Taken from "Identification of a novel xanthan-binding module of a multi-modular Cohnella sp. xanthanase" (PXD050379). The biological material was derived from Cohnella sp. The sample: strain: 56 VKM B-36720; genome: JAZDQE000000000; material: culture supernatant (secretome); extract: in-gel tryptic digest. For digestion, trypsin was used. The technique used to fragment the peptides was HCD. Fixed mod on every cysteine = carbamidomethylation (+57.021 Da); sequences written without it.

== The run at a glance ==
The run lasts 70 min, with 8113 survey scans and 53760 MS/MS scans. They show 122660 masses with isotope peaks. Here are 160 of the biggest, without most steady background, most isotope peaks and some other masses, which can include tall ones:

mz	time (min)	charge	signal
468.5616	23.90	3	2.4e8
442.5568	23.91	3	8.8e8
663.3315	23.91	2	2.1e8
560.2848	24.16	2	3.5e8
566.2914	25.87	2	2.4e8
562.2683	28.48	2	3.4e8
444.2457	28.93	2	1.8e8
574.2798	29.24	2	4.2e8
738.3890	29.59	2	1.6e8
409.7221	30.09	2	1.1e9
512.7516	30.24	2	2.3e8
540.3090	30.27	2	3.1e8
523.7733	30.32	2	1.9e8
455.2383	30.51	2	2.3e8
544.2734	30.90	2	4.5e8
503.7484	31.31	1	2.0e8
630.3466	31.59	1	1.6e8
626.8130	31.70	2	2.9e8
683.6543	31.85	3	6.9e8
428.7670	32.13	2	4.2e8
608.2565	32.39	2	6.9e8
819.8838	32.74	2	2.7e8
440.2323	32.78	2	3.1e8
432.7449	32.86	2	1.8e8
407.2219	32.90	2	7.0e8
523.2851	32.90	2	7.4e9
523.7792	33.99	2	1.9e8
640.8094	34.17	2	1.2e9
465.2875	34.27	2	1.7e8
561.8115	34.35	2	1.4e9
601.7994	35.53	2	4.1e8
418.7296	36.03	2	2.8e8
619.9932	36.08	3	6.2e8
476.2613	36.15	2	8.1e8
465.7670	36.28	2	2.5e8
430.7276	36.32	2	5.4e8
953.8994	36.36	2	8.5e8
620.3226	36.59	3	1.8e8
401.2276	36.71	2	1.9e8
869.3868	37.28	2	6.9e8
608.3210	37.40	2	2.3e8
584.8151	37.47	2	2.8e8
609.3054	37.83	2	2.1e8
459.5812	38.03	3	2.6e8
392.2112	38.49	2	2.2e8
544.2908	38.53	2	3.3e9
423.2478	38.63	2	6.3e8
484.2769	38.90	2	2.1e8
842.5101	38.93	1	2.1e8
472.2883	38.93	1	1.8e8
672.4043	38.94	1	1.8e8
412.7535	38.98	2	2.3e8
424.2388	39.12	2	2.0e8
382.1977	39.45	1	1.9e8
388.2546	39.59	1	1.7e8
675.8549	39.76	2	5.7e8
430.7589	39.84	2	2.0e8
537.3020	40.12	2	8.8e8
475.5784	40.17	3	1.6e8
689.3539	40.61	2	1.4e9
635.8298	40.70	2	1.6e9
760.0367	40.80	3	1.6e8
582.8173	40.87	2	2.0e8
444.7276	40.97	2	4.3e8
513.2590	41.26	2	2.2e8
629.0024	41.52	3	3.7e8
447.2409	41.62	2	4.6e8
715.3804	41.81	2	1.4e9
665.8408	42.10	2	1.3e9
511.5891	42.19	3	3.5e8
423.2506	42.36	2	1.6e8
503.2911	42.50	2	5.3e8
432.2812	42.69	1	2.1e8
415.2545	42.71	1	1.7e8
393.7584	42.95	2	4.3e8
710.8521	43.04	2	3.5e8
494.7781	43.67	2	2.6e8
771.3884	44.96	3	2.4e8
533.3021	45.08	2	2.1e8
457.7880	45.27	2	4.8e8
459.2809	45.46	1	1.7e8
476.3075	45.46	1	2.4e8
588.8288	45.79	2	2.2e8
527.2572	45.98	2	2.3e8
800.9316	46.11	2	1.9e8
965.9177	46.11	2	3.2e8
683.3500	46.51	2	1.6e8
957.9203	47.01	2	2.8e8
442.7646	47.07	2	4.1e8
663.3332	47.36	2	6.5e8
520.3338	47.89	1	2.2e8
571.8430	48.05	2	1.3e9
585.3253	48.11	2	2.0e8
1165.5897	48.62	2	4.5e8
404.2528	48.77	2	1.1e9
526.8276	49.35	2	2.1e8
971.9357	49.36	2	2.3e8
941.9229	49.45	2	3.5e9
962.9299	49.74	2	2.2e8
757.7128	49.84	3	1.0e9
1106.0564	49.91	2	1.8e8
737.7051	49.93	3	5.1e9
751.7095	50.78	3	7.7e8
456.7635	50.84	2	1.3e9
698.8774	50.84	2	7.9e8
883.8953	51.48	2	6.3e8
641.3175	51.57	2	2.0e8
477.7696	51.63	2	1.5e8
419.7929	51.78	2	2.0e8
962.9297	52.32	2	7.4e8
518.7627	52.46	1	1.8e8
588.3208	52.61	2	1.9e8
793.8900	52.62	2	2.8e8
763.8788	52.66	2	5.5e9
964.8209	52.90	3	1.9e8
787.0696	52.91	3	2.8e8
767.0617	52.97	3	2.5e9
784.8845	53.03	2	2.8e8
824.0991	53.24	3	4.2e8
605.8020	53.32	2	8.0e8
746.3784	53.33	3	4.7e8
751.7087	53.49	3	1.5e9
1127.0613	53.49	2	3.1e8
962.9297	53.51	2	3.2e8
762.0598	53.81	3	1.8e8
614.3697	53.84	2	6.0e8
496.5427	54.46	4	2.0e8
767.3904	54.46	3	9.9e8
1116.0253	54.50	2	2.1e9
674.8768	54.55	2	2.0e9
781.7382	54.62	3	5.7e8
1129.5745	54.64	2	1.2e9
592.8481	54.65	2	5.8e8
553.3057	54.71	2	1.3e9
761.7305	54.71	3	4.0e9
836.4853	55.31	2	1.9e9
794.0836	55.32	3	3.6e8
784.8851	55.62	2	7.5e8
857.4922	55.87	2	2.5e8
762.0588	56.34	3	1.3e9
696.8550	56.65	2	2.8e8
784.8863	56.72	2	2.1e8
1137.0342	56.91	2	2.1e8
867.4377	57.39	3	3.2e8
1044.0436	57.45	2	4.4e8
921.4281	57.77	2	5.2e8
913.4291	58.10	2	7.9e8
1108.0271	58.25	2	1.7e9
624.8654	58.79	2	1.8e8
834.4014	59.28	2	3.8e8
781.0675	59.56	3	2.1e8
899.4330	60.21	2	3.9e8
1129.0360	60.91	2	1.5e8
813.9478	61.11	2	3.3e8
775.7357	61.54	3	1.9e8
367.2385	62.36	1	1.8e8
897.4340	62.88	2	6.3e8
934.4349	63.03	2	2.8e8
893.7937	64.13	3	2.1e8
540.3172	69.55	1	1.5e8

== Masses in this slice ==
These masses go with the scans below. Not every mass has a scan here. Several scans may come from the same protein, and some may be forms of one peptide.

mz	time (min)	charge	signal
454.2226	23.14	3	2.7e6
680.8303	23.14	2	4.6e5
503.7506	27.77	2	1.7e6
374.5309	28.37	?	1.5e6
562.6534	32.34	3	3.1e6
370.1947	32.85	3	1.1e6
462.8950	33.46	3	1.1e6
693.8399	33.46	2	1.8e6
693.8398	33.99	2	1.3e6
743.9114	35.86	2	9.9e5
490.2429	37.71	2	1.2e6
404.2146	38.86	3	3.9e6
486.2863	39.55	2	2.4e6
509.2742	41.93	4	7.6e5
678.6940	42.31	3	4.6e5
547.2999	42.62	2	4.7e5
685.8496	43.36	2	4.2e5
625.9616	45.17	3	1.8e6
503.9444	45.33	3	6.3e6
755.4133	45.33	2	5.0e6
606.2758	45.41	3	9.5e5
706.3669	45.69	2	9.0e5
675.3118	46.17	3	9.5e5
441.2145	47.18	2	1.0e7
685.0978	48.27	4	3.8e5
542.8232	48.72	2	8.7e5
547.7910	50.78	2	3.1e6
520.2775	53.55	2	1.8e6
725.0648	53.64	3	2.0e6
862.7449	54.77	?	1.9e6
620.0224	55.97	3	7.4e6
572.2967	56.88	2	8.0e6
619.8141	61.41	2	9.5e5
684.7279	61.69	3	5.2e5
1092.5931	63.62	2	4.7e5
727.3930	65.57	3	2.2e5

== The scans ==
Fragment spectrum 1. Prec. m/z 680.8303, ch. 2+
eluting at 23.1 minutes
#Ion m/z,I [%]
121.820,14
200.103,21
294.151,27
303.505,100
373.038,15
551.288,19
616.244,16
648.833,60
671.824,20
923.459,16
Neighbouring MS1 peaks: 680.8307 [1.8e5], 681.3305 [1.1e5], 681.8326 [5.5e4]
Ions assigned:
294.151,y2+
923.459,y9+
200.103,b2+
551.288,b5+
648.833,prec-CH4SO++
671.824,prec-H2O++
Best match: AQTHLTSAAADM[+15.9949]K (0.90)
Protein: Sugar ABC transporter substrate-binding protein (chvE, A0ABT6TLF7, Cohnella hashimotonis)

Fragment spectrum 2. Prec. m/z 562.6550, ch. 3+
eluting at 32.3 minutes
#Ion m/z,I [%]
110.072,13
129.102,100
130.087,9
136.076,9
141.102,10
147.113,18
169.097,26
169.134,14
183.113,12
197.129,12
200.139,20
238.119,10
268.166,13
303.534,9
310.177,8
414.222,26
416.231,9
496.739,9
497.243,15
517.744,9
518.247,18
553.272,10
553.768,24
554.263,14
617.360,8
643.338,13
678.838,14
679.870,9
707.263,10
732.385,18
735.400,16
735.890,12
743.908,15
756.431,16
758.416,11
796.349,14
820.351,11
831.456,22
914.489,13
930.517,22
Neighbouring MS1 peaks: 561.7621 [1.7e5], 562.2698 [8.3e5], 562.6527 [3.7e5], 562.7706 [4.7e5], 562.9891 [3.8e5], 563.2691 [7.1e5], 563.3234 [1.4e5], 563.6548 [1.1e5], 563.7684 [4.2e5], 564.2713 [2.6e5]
Ions assigned: nothing assigned
Best match: unknown

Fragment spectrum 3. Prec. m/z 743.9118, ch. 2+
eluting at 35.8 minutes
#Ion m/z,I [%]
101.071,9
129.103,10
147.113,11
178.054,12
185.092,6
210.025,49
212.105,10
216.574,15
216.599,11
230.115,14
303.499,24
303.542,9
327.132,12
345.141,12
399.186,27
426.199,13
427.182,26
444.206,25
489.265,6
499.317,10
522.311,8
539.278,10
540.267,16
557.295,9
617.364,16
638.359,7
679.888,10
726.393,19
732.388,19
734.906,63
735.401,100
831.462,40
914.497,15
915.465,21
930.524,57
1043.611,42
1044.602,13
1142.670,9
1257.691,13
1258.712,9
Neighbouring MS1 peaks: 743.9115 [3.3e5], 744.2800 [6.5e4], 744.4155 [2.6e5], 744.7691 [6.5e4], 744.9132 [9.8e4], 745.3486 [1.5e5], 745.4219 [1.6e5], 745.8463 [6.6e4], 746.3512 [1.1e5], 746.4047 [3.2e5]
Ions assigned: nothing assigned
Best match: not identified

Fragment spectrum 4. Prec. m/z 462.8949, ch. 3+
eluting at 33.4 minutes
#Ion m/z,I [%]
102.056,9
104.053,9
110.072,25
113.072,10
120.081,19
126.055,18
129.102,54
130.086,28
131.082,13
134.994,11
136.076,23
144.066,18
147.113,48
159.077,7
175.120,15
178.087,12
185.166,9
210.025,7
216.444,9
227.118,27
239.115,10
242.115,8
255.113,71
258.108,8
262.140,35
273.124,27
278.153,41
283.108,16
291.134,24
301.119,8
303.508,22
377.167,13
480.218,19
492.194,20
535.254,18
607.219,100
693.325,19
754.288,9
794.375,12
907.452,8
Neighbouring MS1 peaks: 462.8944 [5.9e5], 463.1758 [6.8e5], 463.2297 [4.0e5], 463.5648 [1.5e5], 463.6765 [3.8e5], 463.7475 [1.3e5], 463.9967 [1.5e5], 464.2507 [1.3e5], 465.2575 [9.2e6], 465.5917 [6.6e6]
Ions assigned:
147.113,y1+
278.153,y2+
535.254,y5+
693.325,y7+
794.375,y8+
907.452,y9+
242.115,b2+
480.218,b4+
129.102,y1-H2O+
130.086,y1-NH3+
258.108,int(AAD)
104.053,imm(M)
110.072,imm(H)
Best match: [+42.0106]-AQTHLTSAAADMK (0.85); else another sequence or form (0.15)
Protein: Sugar ABC transporter substrate-binding protein (chvE, A0ABT6TLF7, Cohnella hashimotonis)

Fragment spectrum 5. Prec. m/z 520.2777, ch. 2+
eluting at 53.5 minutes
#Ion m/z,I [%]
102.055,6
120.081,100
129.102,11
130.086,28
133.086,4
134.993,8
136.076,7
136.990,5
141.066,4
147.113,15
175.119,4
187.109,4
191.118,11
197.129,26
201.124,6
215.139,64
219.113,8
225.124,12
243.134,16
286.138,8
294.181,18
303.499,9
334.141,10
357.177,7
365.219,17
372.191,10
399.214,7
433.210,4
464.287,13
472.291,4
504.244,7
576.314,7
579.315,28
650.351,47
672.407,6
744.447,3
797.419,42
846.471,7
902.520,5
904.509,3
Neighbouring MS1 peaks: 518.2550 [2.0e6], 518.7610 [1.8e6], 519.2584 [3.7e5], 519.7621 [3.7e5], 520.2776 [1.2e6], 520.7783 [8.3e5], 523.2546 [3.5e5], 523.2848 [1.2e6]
Ions assigned:
147.113,y1+
294.181,y2+
365.219,y3+
464.287,y4+
579.315,y5+
650.351,y6+
797.419,y7+
399.214,y7++
243.134,b2+
129.102,y1-H2O+
130.086,y1-NH3+
225.124,b2-H2O+
372.191,b3-H2O+
102.055,a1+
215.139,a2+
191.118,int(FA-CO)
219.113,int(FA)
286.138,int(ADV)
334.141,int(FAD)
357.177,int(ADVA)
433.210,int(FADV)
120.081,imm(F)
Best match: ELFADVAFK (0.99)
Protein: Threonine synthase (thrC, A0ABT6TRQ8, Cohnella hashimotonis)

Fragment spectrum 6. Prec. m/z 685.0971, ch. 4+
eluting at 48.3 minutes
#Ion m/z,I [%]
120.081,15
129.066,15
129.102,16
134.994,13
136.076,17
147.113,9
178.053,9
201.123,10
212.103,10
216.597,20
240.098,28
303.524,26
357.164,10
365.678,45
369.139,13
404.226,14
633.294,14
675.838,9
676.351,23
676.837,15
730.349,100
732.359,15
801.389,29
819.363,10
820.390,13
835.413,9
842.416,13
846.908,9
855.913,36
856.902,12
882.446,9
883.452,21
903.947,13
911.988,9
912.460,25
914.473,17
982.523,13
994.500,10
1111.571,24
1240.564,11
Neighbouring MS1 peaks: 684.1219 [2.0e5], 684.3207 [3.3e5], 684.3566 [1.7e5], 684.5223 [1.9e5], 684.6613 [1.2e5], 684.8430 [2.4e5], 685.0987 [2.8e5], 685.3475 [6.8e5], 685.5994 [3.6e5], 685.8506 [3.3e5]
Ions assigned:
404.226,y4+
633.294,y6+
730.349,y7+
365.678,y7++
801.389,y8+
914.473,y9+
994.500,b10+
1240.564,b12+
820.390,b16++
855.913,b17++
912.460,b18++
357.164,y7-NH3++
676.837,y14-NH3++
676.351,b6-H2O+
675.838,b13-H2O++
846.908,b17-H2O++
903.947,b18-NH3++
212.103,int(PN)
Best match: [+42.0106]-AQTHLTSAAADMKGDVAILAPNDGTAR (0.30); else another sequence or form (0.70)
Protein: Sugar ABC transporter substrate-binding protein (chvE, A0ABT6TLF7, Cohnella hashimotonis), if the peptide is right

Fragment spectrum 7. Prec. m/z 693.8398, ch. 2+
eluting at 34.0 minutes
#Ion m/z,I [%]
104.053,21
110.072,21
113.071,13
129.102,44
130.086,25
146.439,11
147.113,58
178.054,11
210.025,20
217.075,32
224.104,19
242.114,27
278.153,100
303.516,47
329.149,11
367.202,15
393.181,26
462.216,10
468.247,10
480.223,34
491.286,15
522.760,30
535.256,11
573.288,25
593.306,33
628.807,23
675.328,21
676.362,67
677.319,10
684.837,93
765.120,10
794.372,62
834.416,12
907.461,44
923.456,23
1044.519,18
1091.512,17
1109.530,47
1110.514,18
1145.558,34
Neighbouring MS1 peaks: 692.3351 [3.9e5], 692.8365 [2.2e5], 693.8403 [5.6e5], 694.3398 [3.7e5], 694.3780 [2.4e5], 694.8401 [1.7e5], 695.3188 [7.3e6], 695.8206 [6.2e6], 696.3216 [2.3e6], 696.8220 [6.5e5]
The same neutral mass as scan 4, at another charge. Shared peaks include that scan's b2+, b4+, y1+, y2+, y5+, y8+ and y9+.
Ions assigned:
147.113,y1+
278.153,y2+
393.181,y3+
535.256,y5+
794.372,y8+
907.461,y9+
1044.519,y10+
522.760,y10++
1145.558,y11+
573.288,y11++
242.114,b2+
480.223,b4+
593.306,b5+
923.456,b9+
1109.530,b11+
129.102,y1-H2O+
130.086,y1-NH3+
628.807,y12-NH3++
224.104,b2-H2O+
462.216,b4-H2O+
677.319,b6-NH3+
834.416,b8-H2O+
1091.512,b11-H2O+
684.837,prec-H2O++
329.149,int(AAAD)
104.053,imm(M)
110.072,imm(H)
Best match: [+42.0106]-AQTHLTSAAADMK (0.75); else another sequence or form (0.25)
Protein: Sugar ABC transporter substrate-binding protein (chvE, A0ABT6TLF7, Cohnella hashimotonis), if the peptide is right

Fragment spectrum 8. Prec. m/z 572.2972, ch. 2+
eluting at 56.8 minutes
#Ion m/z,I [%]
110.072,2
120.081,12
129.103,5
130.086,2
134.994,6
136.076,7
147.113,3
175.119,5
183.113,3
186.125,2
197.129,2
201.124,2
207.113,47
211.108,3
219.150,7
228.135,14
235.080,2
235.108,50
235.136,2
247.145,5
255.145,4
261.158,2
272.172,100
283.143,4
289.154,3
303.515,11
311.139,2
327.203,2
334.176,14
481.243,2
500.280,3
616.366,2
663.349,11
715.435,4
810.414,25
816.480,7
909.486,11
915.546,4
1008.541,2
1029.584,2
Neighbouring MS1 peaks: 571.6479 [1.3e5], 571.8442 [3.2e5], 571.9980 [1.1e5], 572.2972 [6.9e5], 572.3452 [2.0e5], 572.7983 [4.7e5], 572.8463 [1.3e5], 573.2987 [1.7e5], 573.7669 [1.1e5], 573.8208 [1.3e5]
Ions assigned:
175.119,y1+
272.172,y2+
500.280,y4+
663.349,y5+
810.414,y6+
909.486,y7+
235.108,b2+
334.176,b3+
481.243,b4+
255.145,y2-NH3+
207.113,a2+
219.150,int(FV-CO)
247.145,int(FV)
283.143,int(FY-CO)
311.139,int(FY)
120.081,imm(F)
136.076,imm(Y)
Best match: SFVFYLDPR (0.99)
Protein: Putative glycoside hydrolase with GxGYxYP motif (DFP98_11184, A0A3D9JRY8, Cohnella phaseoli)

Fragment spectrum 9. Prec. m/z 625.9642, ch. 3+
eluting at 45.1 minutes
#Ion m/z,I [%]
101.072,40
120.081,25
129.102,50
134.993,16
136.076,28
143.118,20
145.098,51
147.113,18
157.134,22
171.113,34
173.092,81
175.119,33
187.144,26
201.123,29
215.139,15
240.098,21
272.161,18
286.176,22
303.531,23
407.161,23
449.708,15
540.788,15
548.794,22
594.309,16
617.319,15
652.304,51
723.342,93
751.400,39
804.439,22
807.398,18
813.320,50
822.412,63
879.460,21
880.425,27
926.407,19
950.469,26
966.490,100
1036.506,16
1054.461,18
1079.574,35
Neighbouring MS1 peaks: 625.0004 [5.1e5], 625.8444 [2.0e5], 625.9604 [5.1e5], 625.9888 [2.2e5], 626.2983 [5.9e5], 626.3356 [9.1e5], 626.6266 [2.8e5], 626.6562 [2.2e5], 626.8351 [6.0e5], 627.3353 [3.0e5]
Ions assigned:
175.119,y1+
652.304,y5+
723.342,y6+
822.412,y7+
950.469,y8+
813.320,b8+
407.161,b8++
926.407,b9+
1054.461,b10+
101.072,imm(Q)
120.081,imm(F)
Best match: GTHSPSMDIQVASNFER (0.90)
Protein: Threonine synthase (thrC, A0ABT6TRQ8, Cohnella hashimotonis)

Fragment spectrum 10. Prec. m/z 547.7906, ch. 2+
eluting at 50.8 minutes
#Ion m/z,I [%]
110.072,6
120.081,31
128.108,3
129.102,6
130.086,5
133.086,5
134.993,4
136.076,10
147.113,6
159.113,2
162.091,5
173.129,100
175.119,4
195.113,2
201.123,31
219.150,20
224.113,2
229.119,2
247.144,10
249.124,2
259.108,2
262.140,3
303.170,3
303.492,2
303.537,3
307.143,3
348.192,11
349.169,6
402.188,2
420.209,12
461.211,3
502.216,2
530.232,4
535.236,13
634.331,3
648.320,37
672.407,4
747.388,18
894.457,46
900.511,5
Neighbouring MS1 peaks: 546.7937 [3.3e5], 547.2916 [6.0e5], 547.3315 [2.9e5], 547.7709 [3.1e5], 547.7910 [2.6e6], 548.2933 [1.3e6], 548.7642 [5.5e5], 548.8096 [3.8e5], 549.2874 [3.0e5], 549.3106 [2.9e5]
Ions assigned:
147.113,y1+
262.140,y2+
349.169,y3+
420.209,y4+
535.236,y5+
648.320,y6+
747.388,y7+
894.457,y8+
201.123,b2+
348.192,b3+
129.102,y1-H2O+
130.086,y1-NH3+
173.129,a2+
219.150,int(FV-CO)
229.119,int(LD)
247.144,int(FV)
120.081,imm(F)
Best match: SIFVLDASDK (0.99)
Protein: Thiol peroxidase (tpx, A0ABT6TDM3, Cohnella hashimotonis)

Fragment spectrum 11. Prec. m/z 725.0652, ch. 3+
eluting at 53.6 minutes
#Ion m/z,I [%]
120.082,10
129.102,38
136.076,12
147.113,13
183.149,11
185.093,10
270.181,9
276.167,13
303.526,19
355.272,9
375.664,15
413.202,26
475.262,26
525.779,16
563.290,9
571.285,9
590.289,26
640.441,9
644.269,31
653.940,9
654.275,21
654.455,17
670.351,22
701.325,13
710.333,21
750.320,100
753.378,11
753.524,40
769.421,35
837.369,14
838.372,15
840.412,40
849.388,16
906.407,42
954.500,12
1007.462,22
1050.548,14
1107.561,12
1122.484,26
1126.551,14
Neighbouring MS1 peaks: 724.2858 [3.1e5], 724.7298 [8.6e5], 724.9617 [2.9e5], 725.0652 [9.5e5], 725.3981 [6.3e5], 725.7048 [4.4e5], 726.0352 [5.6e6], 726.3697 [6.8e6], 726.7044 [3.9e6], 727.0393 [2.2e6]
Ions assigned:
276.167,y2+
475.262,y4+
590.289,y5+
750.320,y6+
375.664,y6++
849.388,y7+
906.407,y8+
1007.462,y9+
1122.484,y10+
710.333,y13++
355.272,b3+
654.455,b6+
753.524,b7+
701.325,y13-H2O++
185.093,int(PS)
413.202,int(PSID)
Best match: IKLISVVPSIDTGVCDAQTR at M+1 (0.98)
Protein: Thiol peroxidase (tpx, A0ABT6TDM3, Cohnella hashimotonis)

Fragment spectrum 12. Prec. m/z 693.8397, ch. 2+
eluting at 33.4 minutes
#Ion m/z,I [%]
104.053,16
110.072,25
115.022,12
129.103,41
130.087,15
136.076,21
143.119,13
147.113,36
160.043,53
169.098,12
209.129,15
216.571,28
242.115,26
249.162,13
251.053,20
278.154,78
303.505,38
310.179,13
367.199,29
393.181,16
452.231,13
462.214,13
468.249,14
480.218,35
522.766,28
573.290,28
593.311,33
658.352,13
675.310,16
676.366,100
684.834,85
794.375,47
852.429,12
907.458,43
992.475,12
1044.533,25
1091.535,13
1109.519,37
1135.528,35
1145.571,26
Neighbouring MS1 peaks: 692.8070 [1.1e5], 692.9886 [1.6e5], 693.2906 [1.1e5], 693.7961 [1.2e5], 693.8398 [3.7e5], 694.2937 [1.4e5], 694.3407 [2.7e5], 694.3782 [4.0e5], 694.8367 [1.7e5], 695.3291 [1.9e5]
Same neutral mass as scan 4, at another charge and at about the same time. The peaks in common include that scan's b2+, b4+, y1+, y2+, y8+ and y9+.
Ions assigned:
147.113,y1+
278.154,y2+
393.181,y3+
794.375,y8+
907.458,y9+
1044.533,y10+
522.766,y10++
1145.571,y11+
573.290,y11++
242.115,b2+
480.218,b4+
593.311,b5+
852.429,b8+
1109.519,b11+
129.103,y1-H2O+
130.087,y1-NH3+
675.310,y7-H2O+
462.214,b4-H2O+
1091.535,b11-H2O+
684.834,prec-H2O++
104.053,imm(M)
110.072,imm(H)
Best match: [+42.0106]-AQTHLTSAAADMK (0.85); else another sequence or form (0.15)
Protein: Sugar ABC transporter substrate-binding protein (chvE, A0ABT6TLF7, Cohnella hashimotonis)

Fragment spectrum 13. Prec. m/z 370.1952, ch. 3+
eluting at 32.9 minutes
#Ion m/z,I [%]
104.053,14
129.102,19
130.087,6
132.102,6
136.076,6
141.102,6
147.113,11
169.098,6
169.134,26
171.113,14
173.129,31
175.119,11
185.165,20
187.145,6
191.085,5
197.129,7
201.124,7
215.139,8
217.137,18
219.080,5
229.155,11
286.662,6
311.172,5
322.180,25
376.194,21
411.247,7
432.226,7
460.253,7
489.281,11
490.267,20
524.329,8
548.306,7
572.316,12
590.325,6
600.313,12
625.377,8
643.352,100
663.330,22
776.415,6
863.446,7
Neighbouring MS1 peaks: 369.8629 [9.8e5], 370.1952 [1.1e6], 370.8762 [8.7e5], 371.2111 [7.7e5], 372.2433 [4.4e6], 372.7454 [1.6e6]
Ions assigned:
147.113,y1+
548.306,y5+
663.330,y6+
776.415,y7+
863.446,y8+
432.226,y8++
129.102,y1-H2O+
130.087,y1-NH3+
217.137,a2+
104.053,imm(M)
Best match: IMSLDDASKK at M+1 (0.99)
Protein: Tryptophan--tRNA ligase (trpS, A0ABT6TBM4, Cohnella hashimotonis)

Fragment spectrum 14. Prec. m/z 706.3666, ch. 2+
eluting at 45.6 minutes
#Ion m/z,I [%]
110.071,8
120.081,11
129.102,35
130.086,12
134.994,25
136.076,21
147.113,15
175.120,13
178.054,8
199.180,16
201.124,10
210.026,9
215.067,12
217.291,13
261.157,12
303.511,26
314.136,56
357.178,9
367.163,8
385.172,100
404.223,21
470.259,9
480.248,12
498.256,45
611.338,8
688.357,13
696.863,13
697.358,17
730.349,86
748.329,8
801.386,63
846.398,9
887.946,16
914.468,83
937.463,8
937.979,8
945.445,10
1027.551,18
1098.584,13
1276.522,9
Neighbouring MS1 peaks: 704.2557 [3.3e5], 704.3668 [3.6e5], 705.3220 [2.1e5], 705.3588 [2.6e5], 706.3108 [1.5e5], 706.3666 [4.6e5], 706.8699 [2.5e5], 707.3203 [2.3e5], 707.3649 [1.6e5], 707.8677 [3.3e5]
Ions assigned:
175.120,y1+
404.223,y4+
730.349,y7+
801.386,y8+
914.468,y9+
1027.551,y10+
1098.584,y11+
215.067,b2+
314.136,b3+
385.172,b4+
498.256,b5+
611.338,b6+
367.163,b4-H2O+
480.248,b5-H2O+
357.178,a4+
470.259,a5+
697.358,prec-H2O++
Best match: [+42.0106]-GDVAILAPNDGTAR (0.85); else another sequence or form (0.15)
Protein: Sugar ABC transporter substrate-binding protein (chvE, A0ABT6TLF7, Cohnella hashimotonis)

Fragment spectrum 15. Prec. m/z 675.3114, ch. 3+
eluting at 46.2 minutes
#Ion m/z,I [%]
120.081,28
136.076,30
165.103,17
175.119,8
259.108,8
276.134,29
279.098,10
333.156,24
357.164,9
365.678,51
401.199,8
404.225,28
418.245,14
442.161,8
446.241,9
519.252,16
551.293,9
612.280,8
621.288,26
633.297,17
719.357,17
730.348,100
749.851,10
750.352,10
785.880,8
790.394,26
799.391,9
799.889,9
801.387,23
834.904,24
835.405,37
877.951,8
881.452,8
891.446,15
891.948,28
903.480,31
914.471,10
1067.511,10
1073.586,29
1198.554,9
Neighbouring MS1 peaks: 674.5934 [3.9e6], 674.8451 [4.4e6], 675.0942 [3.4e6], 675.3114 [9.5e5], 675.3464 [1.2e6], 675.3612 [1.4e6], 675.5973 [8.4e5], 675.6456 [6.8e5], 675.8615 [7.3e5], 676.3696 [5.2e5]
Ions assigned:
175.119,y1+
519.252,y5+
621.288,y12++
279.098,b2+
442.161,b3+
612.280,y12-H2O++
136.076,imm(Y)
Best match: YDYLLDPHTACGVAASDR (0.90)
Protein: Threonine synthase (thrC, A0ABT6TRQ8, Cohnella hashimotonis)

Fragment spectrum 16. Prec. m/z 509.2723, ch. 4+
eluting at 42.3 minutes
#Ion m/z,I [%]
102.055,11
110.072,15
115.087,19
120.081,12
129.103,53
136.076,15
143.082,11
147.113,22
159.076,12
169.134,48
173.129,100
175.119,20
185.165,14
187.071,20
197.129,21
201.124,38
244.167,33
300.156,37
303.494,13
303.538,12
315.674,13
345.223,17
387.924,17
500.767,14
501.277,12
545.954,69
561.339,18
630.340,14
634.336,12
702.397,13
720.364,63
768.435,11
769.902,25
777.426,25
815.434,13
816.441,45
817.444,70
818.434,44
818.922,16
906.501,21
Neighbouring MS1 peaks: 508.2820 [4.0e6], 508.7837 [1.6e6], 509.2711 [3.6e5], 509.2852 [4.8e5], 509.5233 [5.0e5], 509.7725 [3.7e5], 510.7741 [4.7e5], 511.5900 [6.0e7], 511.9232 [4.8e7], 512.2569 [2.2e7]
Ions assigned:
175.119,y1+
768.435,y6+
634.336,y10++
720.364,y12++
769.902,y13++
818.434,y14++
545.954,y14+++
187.071,b2+
300.156,b3+
159.076,a2+
102.055,imm(E)
110.072,imm(H)
Best match: ADLVPVGDDQKQHLELTR (0.90)
Protein: Tryptophan--tRNA ligase (trpS, A0ABT6TBM4, Cohnella hashimotonis)

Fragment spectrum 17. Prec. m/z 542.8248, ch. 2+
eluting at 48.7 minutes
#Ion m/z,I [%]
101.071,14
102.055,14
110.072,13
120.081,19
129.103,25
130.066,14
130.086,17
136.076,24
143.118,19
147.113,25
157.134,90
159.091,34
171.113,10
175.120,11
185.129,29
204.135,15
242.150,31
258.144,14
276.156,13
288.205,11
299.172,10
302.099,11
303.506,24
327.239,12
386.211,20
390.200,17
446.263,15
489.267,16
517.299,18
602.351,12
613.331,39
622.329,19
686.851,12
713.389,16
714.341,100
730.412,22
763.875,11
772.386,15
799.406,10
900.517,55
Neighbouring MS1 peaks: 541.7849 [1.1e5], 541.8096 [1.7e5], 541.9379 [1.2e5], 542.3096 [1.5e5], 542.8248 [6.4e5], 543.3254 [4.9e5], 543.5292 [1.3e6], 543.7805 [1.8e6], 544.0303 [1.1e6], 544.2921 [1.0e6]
Ions assigned:
147.113,y1+
276.156,y2+
446.263,y4+
900.517,y9+
185.129,b2+
242.150,b3+
299.172,b4+
129.103,y1-H2O+
130.086,y1-NH3+
258.144,y2-H2O+
157.134,a2+
102.055,imm(E)
Best match: ALGGIARGLEK (0.90)
Protein: Flagellar hook-associated protein 2 (DFP98_105242, A0A3D9KGG0, Cohnella phaseoli)

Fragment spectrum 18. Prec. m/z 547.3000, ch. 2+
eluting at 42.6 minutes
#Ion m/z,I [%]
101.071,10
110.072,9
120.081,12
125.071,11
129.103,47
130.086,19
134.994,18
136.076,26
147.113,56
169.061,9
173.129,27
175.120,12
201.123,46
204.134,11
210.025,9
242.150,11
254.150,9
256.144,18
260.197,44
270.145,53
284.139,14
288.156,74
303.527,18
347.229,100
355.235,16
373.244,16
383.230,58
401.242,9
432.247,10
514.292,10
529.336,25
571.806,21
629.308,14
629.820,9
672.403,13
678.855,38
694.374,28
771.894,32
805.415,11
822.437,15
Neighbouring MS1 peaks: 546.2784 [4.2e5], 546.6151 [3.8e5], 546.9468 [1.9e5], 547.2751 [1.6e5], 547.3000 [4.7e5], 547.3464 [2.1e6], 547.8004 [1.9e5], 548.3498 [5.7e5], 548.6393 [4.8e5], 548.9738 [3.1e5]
Ions assigned:
147.113,y1+
204.134,y2+
432.247,y4+
694.374,y6+
822.437,y7+
129.103,y1-H2O+
130.086,y1-NH3+
514.292,y5-NH3+
805.415,y7-NH3+
254.150,b3-H2O+
101.071,imm(Q)
136.076,imm(Y)
Best match: ASIQYVIDGK (0.99)
Protein: Sugar ABC transporter substrate-binding protein (chvE, A0ABT6TLF7, Cohnella hashimotonis)

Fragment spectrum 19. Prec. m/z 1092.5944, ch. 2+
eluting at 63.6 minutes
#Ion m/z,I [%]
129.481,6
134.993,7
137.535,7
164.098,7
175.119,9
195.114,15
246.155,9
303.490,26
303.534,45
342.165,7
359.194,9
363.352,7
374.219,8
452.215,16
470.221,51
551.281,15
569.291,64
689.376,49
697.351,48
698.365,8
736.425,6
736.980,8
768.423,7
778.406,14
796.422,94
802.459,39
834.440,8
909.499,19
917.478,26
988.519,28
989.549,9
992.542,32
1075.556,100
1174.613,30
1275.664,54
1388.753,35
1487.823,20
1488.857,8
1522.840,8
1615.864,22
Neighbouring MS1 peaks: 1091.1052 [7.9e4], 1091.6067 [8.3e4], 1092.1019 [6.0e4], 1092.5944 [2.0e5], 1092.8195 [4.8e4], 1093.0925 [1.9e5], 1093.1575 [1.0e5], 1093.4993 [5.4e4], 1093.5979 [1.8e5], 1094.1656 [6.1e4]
Ions assigned:
175.119,y1+
246.155,y2+
374.219,y3+
689.376,y6+
802.459,y7+
917.478,y8+
988.519,y9+
1075.556,y10+
1174.613,y11+
1275.664,y12+
1388.753,y13+
1487.823,y14+
1615.864,y15+
342.165,b3+
470.221,b4+
569.291,b5+
697.351,b6+
796.422,b7+
909.499,b8+
195.114,b2-H2O+
452.215,b4-H2O+
551.281,b5-H2O+
778.406,b7-H2O+
992.542,b9-H2O+
768.423,a7+
359.194,int(TVSA)
Best match: [+42.0106]-LGEQVQVLTVSADLPFAQAR (0.65); else another sequence or form (0.35)
Protein: Thiol peroxidase (tpx, A0ABT6TDM3, Cohnella hashimotonis), if the peptide is right

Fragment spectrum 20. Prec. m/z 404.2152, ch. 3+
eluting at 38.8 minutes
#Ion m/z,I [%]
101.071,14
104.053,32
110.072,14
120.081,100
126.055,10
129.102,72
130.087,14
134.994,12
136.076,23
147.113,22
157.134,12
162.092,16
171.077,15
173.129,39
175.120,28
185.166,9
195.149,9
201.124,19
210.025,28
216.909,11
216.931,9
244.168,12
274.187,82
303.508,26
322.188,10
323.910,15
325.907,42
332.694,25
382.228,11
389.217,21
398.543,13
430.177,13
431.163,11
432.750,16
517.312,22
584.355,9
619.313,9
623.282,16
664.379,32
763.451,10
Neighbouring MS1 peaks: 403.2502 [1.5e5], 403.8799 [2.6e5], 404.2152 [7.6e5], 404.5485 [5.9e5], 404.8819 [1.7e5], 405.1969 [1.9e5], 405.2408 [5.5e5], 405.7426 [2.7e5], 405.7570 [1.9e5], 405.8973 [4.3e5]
Ions assigned:
175.120,y1+
274.187,y2+
389.217,y3+
517.312,y4+
664.379,y5+
332.694,y5++
763.451,y6+
382.228,y6++
432.750,y7++
430.177,b4-H2O+
431.163,b4-NH3+
101.071,a1+
398.543,prec-NH3+++
173.129,int(TV-CO)
201.124,int(TV)
104.053,imm(M)
120.081,imm(F)
Best match: QSMTVFKDVR (0.99)
Protein: Sugar ABC transporter substrate-binding protein (chvE, A0ABT6TLF7, Cohnella hashimotonis)

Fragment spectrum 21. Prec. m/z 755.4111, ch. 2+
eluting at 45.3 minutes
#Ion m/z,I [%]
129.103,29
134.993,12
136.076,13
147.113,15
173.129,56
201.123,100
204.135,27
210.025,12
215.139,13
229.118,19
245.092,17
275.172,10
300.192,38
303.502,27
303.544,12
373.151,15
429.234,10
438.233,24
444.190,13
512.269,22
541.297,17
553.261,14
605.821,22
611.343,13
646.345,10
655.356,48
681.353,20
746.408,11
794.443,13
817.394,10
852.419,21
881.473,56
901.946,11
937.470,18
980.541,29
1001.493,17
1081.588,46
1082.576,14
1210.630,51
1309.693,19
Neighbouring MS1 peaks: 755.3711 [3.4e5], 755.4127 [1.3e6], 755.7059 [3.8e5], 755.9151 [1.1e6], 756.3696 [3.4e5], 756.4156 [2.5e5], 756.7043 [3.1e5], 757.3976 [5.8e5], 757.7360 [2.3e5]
Ions assigned:
147.113,y1+
204.135,y2+
275.172,y3+
438.233,y4+
553.261,y5+
681.353,y6+
794.443,y7+
881.473,y8+
980.541,y9+
1081.588,y10+
541.297,y10++
1210.630,y11+
605.821,y11++
1309.693,y12+
655.356,y12++
201.123,b2+
300.192,b3+
429.234,b4+
129.103,y1-H2O+
646.345,y12-H2O++
512.269,b5-H2O+
611.343,b6-H2O+
173.129,a2+
746.408,prec-H2O++
229.118,int(VE)
136.076,imm(Y)
Best match: SLVETVSLKDYAGK (0.99)
Protein: Thiol peroxidase (tpx, A0ABT6TDM3, Cohnella hashimotonis)

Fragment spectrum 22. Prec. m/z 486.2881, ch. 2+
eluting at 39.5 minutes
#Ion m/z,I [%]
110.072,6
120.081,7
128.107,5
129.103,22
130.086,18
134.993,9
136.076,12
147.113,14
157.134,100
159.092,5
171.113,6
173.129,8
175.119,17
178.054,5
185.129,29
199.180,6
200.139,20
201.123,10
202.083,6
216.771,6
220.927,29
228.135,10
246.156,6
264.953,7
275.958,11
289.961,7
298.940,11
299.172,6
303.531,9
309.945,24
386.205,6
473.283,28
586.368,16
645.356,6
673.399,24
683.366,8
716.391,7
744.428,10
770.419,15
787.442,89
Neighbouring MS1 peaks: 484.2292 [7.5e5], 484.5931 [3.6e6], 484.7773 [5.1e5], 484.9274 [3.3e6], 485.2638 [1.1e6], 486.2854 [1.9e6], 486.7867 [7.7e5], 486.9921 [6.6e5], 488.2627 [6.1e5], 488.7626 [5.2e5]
Ions assigned:
175.119,y1+
246.156,y2+
473.283,y4+
586.368,y5+
673.399,y6+
787.442,y7+
185.129,b2+
299.172,b3+
386.205,b4+
770.419,y7-NH3+
157.134,a2+
173.129,int(SI-CO)
200.139,int(IN-CO)
201.123,int(SI)
202.083,int(NS)
228.135,int(IN)
Best match: AINSINIAR (0.90)
Protein: Threonine synthase (thrC, A0ABT6TRQ8, Cohnella hashimotonis)

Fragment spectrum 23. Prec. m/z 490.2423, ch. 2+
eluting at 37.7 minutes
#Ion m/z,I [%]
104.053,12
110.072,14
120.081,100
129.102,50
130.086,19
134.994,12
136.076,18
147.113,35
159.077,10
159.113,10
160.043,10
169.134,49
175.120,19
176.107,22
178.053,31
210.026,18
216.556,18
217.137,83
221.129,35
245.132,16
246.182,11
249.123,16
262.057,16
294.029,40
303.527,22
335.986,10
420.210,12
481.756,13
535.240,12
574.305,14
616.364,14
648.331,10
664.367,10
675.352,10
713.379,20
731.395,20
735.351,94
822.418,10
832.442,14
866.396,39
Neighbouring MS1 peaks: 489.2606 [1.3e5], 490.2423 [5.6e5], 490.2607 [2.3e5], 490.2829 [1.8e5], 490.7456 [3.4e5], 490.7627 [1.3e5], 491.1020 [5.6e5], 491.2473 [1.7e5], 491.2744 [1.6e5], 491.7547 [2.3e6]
Ions assigned:
147.113,y1+
420.210,y4+
535.240,y5+
735.351,y7+
866.396,y8+
245.132,b2+
129.102,y1-H2O+
130.086,y1-NH3+
217.137,a2+
104.053,imm(M)
Best match: IMSLDDASK (0.99)
Protein: Tryptophan--tRNA ligase (trpS, A0ABT6TBM4, Cohnella hashimotonis)

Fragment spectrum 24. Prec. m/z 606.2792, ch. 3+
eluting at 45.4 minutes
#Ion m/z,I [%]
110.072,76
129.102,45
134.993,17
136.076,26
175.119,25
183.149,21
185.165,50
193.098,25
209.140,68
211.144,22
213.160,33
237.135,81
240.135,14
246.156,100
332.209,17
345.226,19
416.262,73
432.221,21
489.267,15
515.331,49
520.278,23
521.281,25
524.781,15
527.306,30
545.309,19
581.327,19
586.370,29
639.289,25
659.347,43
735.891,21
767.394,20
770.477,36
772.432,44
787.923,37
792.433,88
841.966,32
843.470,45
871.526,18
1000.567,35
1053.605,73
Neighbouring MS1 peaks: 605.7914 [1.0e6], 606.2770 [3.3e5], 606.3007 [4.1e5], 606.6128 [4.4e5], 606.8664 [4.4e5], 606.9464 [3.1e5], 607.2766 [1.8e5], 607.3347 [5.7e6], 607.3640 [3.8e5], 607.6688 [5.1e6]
Ions assigned:
175.119,y1+
345.226,y3+
416.262,y4+
515.331,y5+
586.370,y6+
110.072,imm(H)
136.076,imm(Y)
Best match: [+27.9949]-EMTEHPDYEAAVAAVR (0.35); else another sequence or form (0.65)
Protein: Thiol peroxidase (tpx, A0ABT6TDM3, Cohnella hashimotonis), if the peptide is right

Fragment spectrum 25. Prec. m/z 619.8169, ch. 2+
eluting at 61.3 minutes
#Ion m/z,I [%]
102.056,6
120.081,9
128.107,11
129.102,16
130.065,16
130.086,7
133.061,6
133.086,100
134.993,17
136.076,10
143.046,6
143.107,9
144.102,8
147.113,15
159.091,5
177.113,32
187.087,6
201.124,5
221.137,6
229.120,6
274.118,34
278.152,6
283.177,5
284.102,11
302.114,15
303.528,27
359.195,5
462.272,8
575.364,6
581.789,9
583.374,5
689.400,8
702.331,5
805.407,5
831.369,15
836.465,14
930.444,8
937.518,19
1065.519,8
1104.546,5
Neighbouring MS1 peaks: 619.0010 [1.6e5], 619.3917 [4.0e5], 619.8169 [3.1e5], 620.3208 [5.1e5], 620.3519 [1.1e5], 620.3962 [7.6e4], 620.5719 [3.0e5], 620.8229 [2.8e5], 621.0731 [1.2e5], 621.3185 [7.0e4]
Ions assigned:
147.113,y1+
278.152,y2+
462.272,y4+
575.364,y5+
689.400,y6+
836.465,y7+
937.518,y8+
302.114,b2+
129.102,y1-H2O+
130.086,y1-NH3+
284.102,b2-H2O+
831.369,b7-NH3+
274.118,a2+
120.081,imm(F)
159.091,imm(W)
Best match: DWTFNLALMK (0.99)
Protein: Putative glycoside hydrolase with GxGYxYP motif (DFP98_11184, A0A3D9JRY8, Cohnella phaseoli)

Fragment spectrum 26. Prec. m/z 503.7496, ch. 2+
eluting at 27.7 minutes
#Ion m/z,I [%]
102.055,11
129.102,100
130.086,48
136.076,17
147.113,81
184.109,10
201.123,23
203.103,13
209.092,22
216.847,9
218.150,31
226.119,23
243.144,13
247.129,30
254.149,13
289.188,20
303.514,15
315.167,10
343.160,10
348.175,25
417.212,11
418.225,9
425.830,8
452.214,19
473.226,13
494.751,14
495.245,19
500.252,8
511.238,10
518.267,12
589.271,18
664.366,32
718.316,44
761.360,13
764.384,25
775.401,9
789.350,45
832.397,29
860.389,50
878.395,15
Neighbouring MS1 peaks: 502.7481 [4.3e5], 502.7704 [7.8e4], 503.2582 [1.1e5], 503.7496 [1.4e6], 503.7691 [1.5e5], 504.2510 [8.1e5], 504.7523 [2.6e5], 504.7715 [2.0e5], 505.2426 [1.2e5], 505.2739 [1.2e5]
Ions assigned:
147.113,y1+
218.150,y2+
289.188,y3+
418.225,y4+
589.271,b4+
718.316,b5+
789.350,b6+
860.389,b7+
129.102,y1-H2O+
130.086,y1-NH3+
201.123,y2-NH3+
761.360,a6+
832.397,a7+
494.751,prec-H2O++
102.055,imm(E)
Best match: [+42.0106]-RFNEEAAK (0.85); else another sequence or form (0.15)
Protein: Thiol peroxidase (tpx, A0ABT6TDM3, Cohnella hashimotonis)

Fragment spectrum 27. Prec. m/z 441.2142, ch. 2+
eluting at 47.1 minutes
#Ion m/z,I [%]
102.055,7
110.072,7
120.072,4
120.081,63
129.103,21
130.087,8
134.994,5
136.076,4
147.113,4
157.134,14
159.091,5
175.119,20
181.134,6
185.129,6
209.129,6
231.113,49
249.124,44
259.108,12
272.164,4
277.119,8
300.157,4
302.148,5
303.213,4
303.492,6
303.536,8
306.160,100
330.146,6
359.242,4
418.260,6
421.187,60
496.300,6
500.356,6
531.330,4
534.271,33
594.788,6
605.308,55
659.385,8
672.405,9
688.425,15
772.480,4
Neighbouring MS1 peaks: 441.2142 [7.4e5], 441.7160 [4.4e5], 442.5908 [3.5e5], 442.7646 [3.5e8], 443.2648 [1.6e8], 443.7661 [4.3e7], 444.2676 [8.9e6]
Ions assigned:
175.119,y1+
306.160,y2+
421.187,y3+
534.271,y4+
605.308,y5+
277.119,b2+
259.108,b2-H2O+
330.146,b3-H2O+
102.055,a1+
249.124,a2+
157.134,int(AL-CO)
185.129,int(AL)
300.157,int(ALD)
120.081,imm(F)
Best match: EFALDMR (0.99)
Protein: Thiol peroxidase (tpx, A0ABT6TDM3, Cohnella hashimotonis)

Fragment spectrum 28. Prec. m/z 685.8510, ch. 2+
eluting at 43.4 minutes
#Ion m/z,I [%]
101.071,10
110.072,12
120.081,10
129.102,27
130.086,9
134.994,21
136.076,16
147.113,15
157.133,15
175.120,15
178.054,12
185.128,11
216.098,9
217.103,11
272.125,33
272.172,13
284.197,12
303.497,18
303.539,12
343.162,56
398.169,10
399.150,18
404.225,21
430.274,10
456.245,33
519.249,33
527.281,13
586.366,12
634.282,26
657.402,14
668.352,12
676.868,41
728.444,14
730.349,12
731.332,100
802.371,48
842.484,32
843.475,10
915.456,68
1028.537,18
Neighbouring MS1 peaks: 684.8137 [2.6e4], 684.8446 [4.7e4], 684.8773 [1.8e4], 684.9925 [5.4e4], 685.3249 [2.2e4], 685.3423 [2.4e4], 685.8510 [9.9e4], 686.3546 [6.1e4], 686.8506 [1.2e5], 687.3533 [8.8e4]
Ions assigned:
175.120,y1+
404.225,y4+
519.249,y5+
634.282,y6+
731.332,y7+
802.371,y8+
915.456,y9+
1028.537,y10+
272.125,b3+
343.162,b4+
456.245,b5+
157.133,int(AI-CO)
185.128,int(AI)
284.197,int(VAI)
399.150,int(APN[+0.9840]D)
Best match: GDVAILAPN[+0.9840]DGTAR (0.99)
Protein: Sugar ABC transporter substrate-binding protein (chvE, A0ABT6TLF7, Cohnella hashimotonis)

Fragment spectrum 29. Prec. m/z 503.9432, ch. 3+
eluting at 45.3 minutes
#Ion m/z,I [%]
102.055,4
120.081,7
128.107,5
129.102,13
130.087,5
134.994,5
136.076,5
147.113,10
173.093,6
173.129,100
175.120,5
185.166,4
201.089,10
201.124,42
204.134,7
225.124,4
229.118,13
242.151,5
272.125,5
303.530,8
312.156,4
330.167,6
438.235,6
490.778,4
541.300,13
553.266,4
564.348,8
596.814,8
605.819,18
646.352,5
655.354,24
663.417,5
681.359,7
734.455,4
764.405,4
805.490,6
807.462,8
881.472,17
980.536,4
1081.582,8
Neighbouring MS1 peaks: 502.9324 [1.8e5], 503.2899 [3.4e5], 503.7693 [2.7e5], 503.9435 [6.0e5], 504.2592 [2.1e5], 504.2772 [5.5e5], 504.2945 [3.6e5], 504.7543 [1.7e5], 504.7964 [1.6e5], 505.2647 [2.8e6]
Same neutral mass as scan 21, in a different charge state and at about the same time. The peaks in common include that scan's y5+, y6+, y8+, y9+, y10+, y10++, y11++ and y12++.
Ions assigned:
147.113,y1+
204.134,y2+
438.235,y4+
553.266,y5+
681.359,y6+
881.472,y8+
980.536,y9+
490.778,y9++
1081.582,y10+
541.300,y10++
605.819,y11++
655.354,y12++
201.124,b2+
129.102,y1-H2O+
130.087,y1-NH3+
596.814,y11-H2O++
646.352,y12-H2O++
173.129,a2+
229.118,int(VE)
312.156,int(VET-H2O)
330.167,int(VET)
102.055,imm(E)
136.076,imm(Y)
Best match: SLVETVSLKDYAGK (0.99)
Protein: Thiol peroxidase (tpx, A0ABT6TDM3, Cohnella hashimotonis)
Likely interfering peptide: AEAAVLLYR, 2+, precursor 503.29. Ions: y1+ 175.120, b2+ 201.089, b3+ 272.125, y4+ 564.348, y5+ 663.417, y6+ 734.455, y7+ 805.490

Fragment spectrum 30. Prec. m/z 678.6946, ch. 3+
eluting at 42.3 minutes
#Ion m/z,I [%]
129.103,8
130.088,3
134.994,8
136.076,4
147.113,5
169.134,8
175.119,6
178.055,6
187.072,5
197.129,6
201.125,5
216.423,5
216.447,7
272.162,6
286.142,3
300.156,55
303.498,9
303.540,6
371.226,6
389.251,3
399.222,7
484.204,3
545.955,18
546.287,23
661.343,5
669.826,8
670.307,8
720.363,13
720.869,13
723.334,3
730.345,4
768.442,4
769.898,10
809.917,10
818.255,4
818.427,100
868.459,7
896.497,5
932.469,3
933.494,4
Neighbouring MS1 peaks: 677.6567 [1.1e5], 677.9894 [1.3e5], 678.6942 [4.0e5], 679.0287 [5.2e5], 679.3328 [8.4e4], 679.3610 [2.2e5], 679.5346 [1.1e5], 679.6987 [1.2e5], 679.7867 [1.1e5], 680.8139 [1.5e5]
The same neutral mass as scan 16, at another charge and at about the same time. Recurring here: that scan's b2+, b3+, y1+, y6+, y12++, y13++ and y14++.
Ions assigned:
175.119,y1+
389.251,y3+
768.442,y6+
896.497,y7+
720.363,y12++
769.898,y13++
818.427,y14++
187.072,b2+
300.156,b3+
399.222,b4+
809.917,y14-NH3++
272.162,a3+
169.134,int(VP-CO)
197.129,int(VP)
484.204,int(PVGDD)
720.869,y12++ M+1
Best match: ADLVPVGDDQKQHLELTR (0.99)
Protein: Tryptophan--tRNA ligase (trpS, A0ABT6TBM4, Cohnella hashimotonis)

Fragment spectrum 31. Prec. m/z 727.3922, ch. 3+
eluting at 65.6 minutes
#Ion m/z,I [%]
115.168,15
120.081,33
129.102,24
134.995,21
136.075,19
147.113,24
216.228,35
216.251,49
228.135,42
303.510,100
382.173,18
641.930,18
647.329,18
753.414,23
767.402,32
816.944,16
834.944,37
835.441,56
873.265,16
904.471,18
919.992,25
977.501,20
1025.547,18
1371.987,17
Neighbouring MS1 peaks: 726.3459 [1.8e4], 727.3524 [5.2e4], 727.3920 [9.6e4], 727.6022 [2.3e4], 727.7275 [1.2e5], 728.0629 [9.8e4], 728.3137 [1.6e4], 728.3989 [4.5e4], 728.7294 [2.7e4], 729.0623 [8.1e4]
Ions assigned:
147.113,y1+
904.471,y8+
753.414,y13++
919.992,y16++
228.135,b2+
834.944,b15++
129.102,y1-H2O+
382.173,b4-NH3+
120.081,imm(F)
136.075,imm(Y)
835.441,b15++ M+1
Best match: INNGLYVLELFHGPTFAFK (0.90)
Protein: Threonine synthase (thrC, A0ABT6TRQ8, Cohnella hashimotonis)

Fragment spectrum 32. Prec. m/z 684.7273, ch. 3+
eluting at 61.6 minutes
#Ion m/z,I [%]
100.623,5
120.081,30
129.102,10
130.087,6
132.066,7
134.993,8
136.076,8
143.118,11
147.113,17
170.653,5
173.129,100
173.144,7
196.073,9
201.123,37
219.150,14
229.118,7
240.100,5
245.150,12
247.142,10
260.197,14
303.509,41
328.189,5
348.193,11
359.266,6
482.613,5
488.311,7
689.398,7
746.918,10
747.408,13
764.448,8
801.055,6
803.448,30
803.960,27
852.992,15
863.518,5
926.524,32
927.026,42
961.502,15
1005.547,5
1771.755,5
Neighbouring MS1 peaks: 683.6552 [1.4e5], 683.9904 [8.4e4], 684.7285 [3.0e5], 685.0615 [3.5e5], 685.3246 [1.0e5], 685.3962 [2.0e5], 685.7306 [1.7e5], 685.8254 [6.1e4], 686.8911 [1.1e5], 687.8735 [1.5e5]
Relative to scan 10, this peptide measures about 957.59 Da heavier. Shared peaks include that scan's b2+, b3+ and y1+.
Ions assigned:
147.113,y1+
260.197,y2+
359.266,y3+
488.311,y4+
863.518,y7+
689.398,y12++
746.918,y13++
803.448,y14++
852.992,y15++
926.524,y16++
201.123,b2+
348.193,b3+
129.102,y1-H2O+
130.087,y1-NH3+
173.129,a2+
219.150,int(FV-CO)
229.118,int(LD)
247.142,int(FV)
328.189,int(VLD)
120.081,imm(F)
136.076,imm(Y)
927.026,y16++ M+1
Best match: SIFVLDASDKIIYVEVLK (0.99)
Protein: Thiol peroxidase (tpx, A0ABT6TDM3, Cohnella hashimotonis)

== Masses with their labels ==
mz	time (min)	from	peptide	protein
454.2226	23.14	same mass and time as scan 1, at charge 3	AQTHLTSAAADM[+15.9949]K	chvE
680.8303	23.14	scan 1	AQTHLTSAAADM[+15.9949]K	chvE
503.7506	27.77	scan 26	[+42.0106]-RFNEEAAK	tpx
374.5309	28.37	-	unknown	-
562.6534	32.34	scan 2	unknown	-
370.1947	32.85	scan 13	IMSLDDASKK at M+1	trpS
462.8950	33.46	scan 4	[+42.0106]-AQTHLTSAAADMK	chvE
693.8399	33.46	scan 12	[+42.0106]-AQTHLTSAAADMK	chvE
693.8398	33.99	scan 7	[+42.0106]-AQTHLTSAAADMK (uncertain)	chvE, if the peptide is right
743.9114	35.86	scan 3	unknown	-
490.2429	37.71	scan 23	IMSLDDASK	trpS
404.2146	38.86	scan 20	QSMTVFKDVR	chvE
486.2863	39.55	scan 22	AINSINIAR	thrC
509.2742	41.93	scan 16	ADLVPVGDDQKQHLELTR	trpS
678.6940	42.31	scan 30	ADLVPVGDDQKQHLELTR	trpS
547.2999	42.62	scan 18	ASIQYVIDGK	chvE
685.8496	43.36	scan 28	GDVAILAPN[+0.9840]DGTAR	chvE
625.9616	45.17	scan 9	GTHSPSMDIQVASNFER	thrC
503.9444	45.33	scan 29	SLVETVSLKDYAGK	tpx
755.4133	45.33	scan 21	SLVETVSLKDYAGK	tpx
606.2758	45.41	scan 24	[+27.9949]-EMTEHPDYEAAVAAVR (only a guess)	tpx, if the peptide is right
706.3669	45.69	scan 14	[+42.0106]-GDVAILAPNDGTAR	chvE
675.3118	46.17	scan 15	YDYLLDPHTACGVAASDR	thrC
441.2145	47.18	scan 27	EFALDMR	tpx
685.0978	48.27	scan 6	[+42.0106]-AQTHLTSAAADMKGDVAILAPNDGTAR (only a guess)	chvE, if the peptide is right
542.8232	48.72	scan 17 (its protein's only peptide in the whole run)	ALGGIARGLEK	Flagellar hook-associated protein 2 (A0A3D9KGG0) (rests on one peptide)
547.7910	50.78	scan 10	SIFVLDASDK	tpx
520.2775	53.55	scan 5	ELFADVAFK	thrC
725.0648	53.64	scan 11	IKLISVVPSIDTGVCDAQTR at M+1	tpx
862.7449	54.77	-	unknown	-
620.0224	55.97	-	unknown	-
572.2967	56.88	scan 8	SFVFYLDPR	Putative glycoside hydrolase with GxGYxYP motif (A0A3D9JRY8)
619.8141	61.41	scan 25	DWTFNLALMK	Putative glycoside hydrolase with GxGYxYP motif (A0A3D9JRY8)
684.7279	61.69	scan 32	SIFVLDASDKIIYVEVLK	tpx
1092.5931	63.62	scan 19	[+42.0106]-LGEQVQVLTVSADLPFAQAR (uncertain)	tpx, if the peptide is right
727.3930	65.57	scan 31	INNGLYVLELFHGPTFAFK	thrC

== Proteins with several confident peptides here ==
- Scans 1, 4, 12, 14, 18, 20 and 28: 4 peptides of Sugar ABC transporter substrate-binding protein (chvE, A0ABT6TLF7, Cohnella hashimotonis). These scans cover residues 233-259 and 284-303 of its 368 residues. Scans 6 and 7 may belong here too.
- Scans 5, 9, 15, 22 and 31: 5 peptides of Threonine synthase (thrC, A0ABT6TRQ8, Cohnella hashimotonis). These scans cover residues 94-112, 203-211, 218-226, 304-320 and 381-398 of its 462 residues.
- Scans 8 and 25: 2 peptides of Putative glycoside hydrolase with GxGYxYP motif (DFP98_11184, A0A3D9JRY8, Cohnella phaseoli). These scans cover residues 132-141 and 228-236 of its 800 residues.
- Scans 10, 11, 21, 26, 27, 29 and 32: 6 peptides of Thiol peroxidase (tpx, A0ABT6TDM3, Cohnella hashimotonis). These scans cover residues 37-78 and 129-153 of its 172 residues. Scans 19 and 24 may belong here too.
- Scans 13, 16, 23 and 30: 3 peptides of Tryptophan--tRNA ligase (trpS, A0ABT6TBM4, Cohnella hashimotonis). These scans cover residues 144-161 and 189-198 of its 335 residues.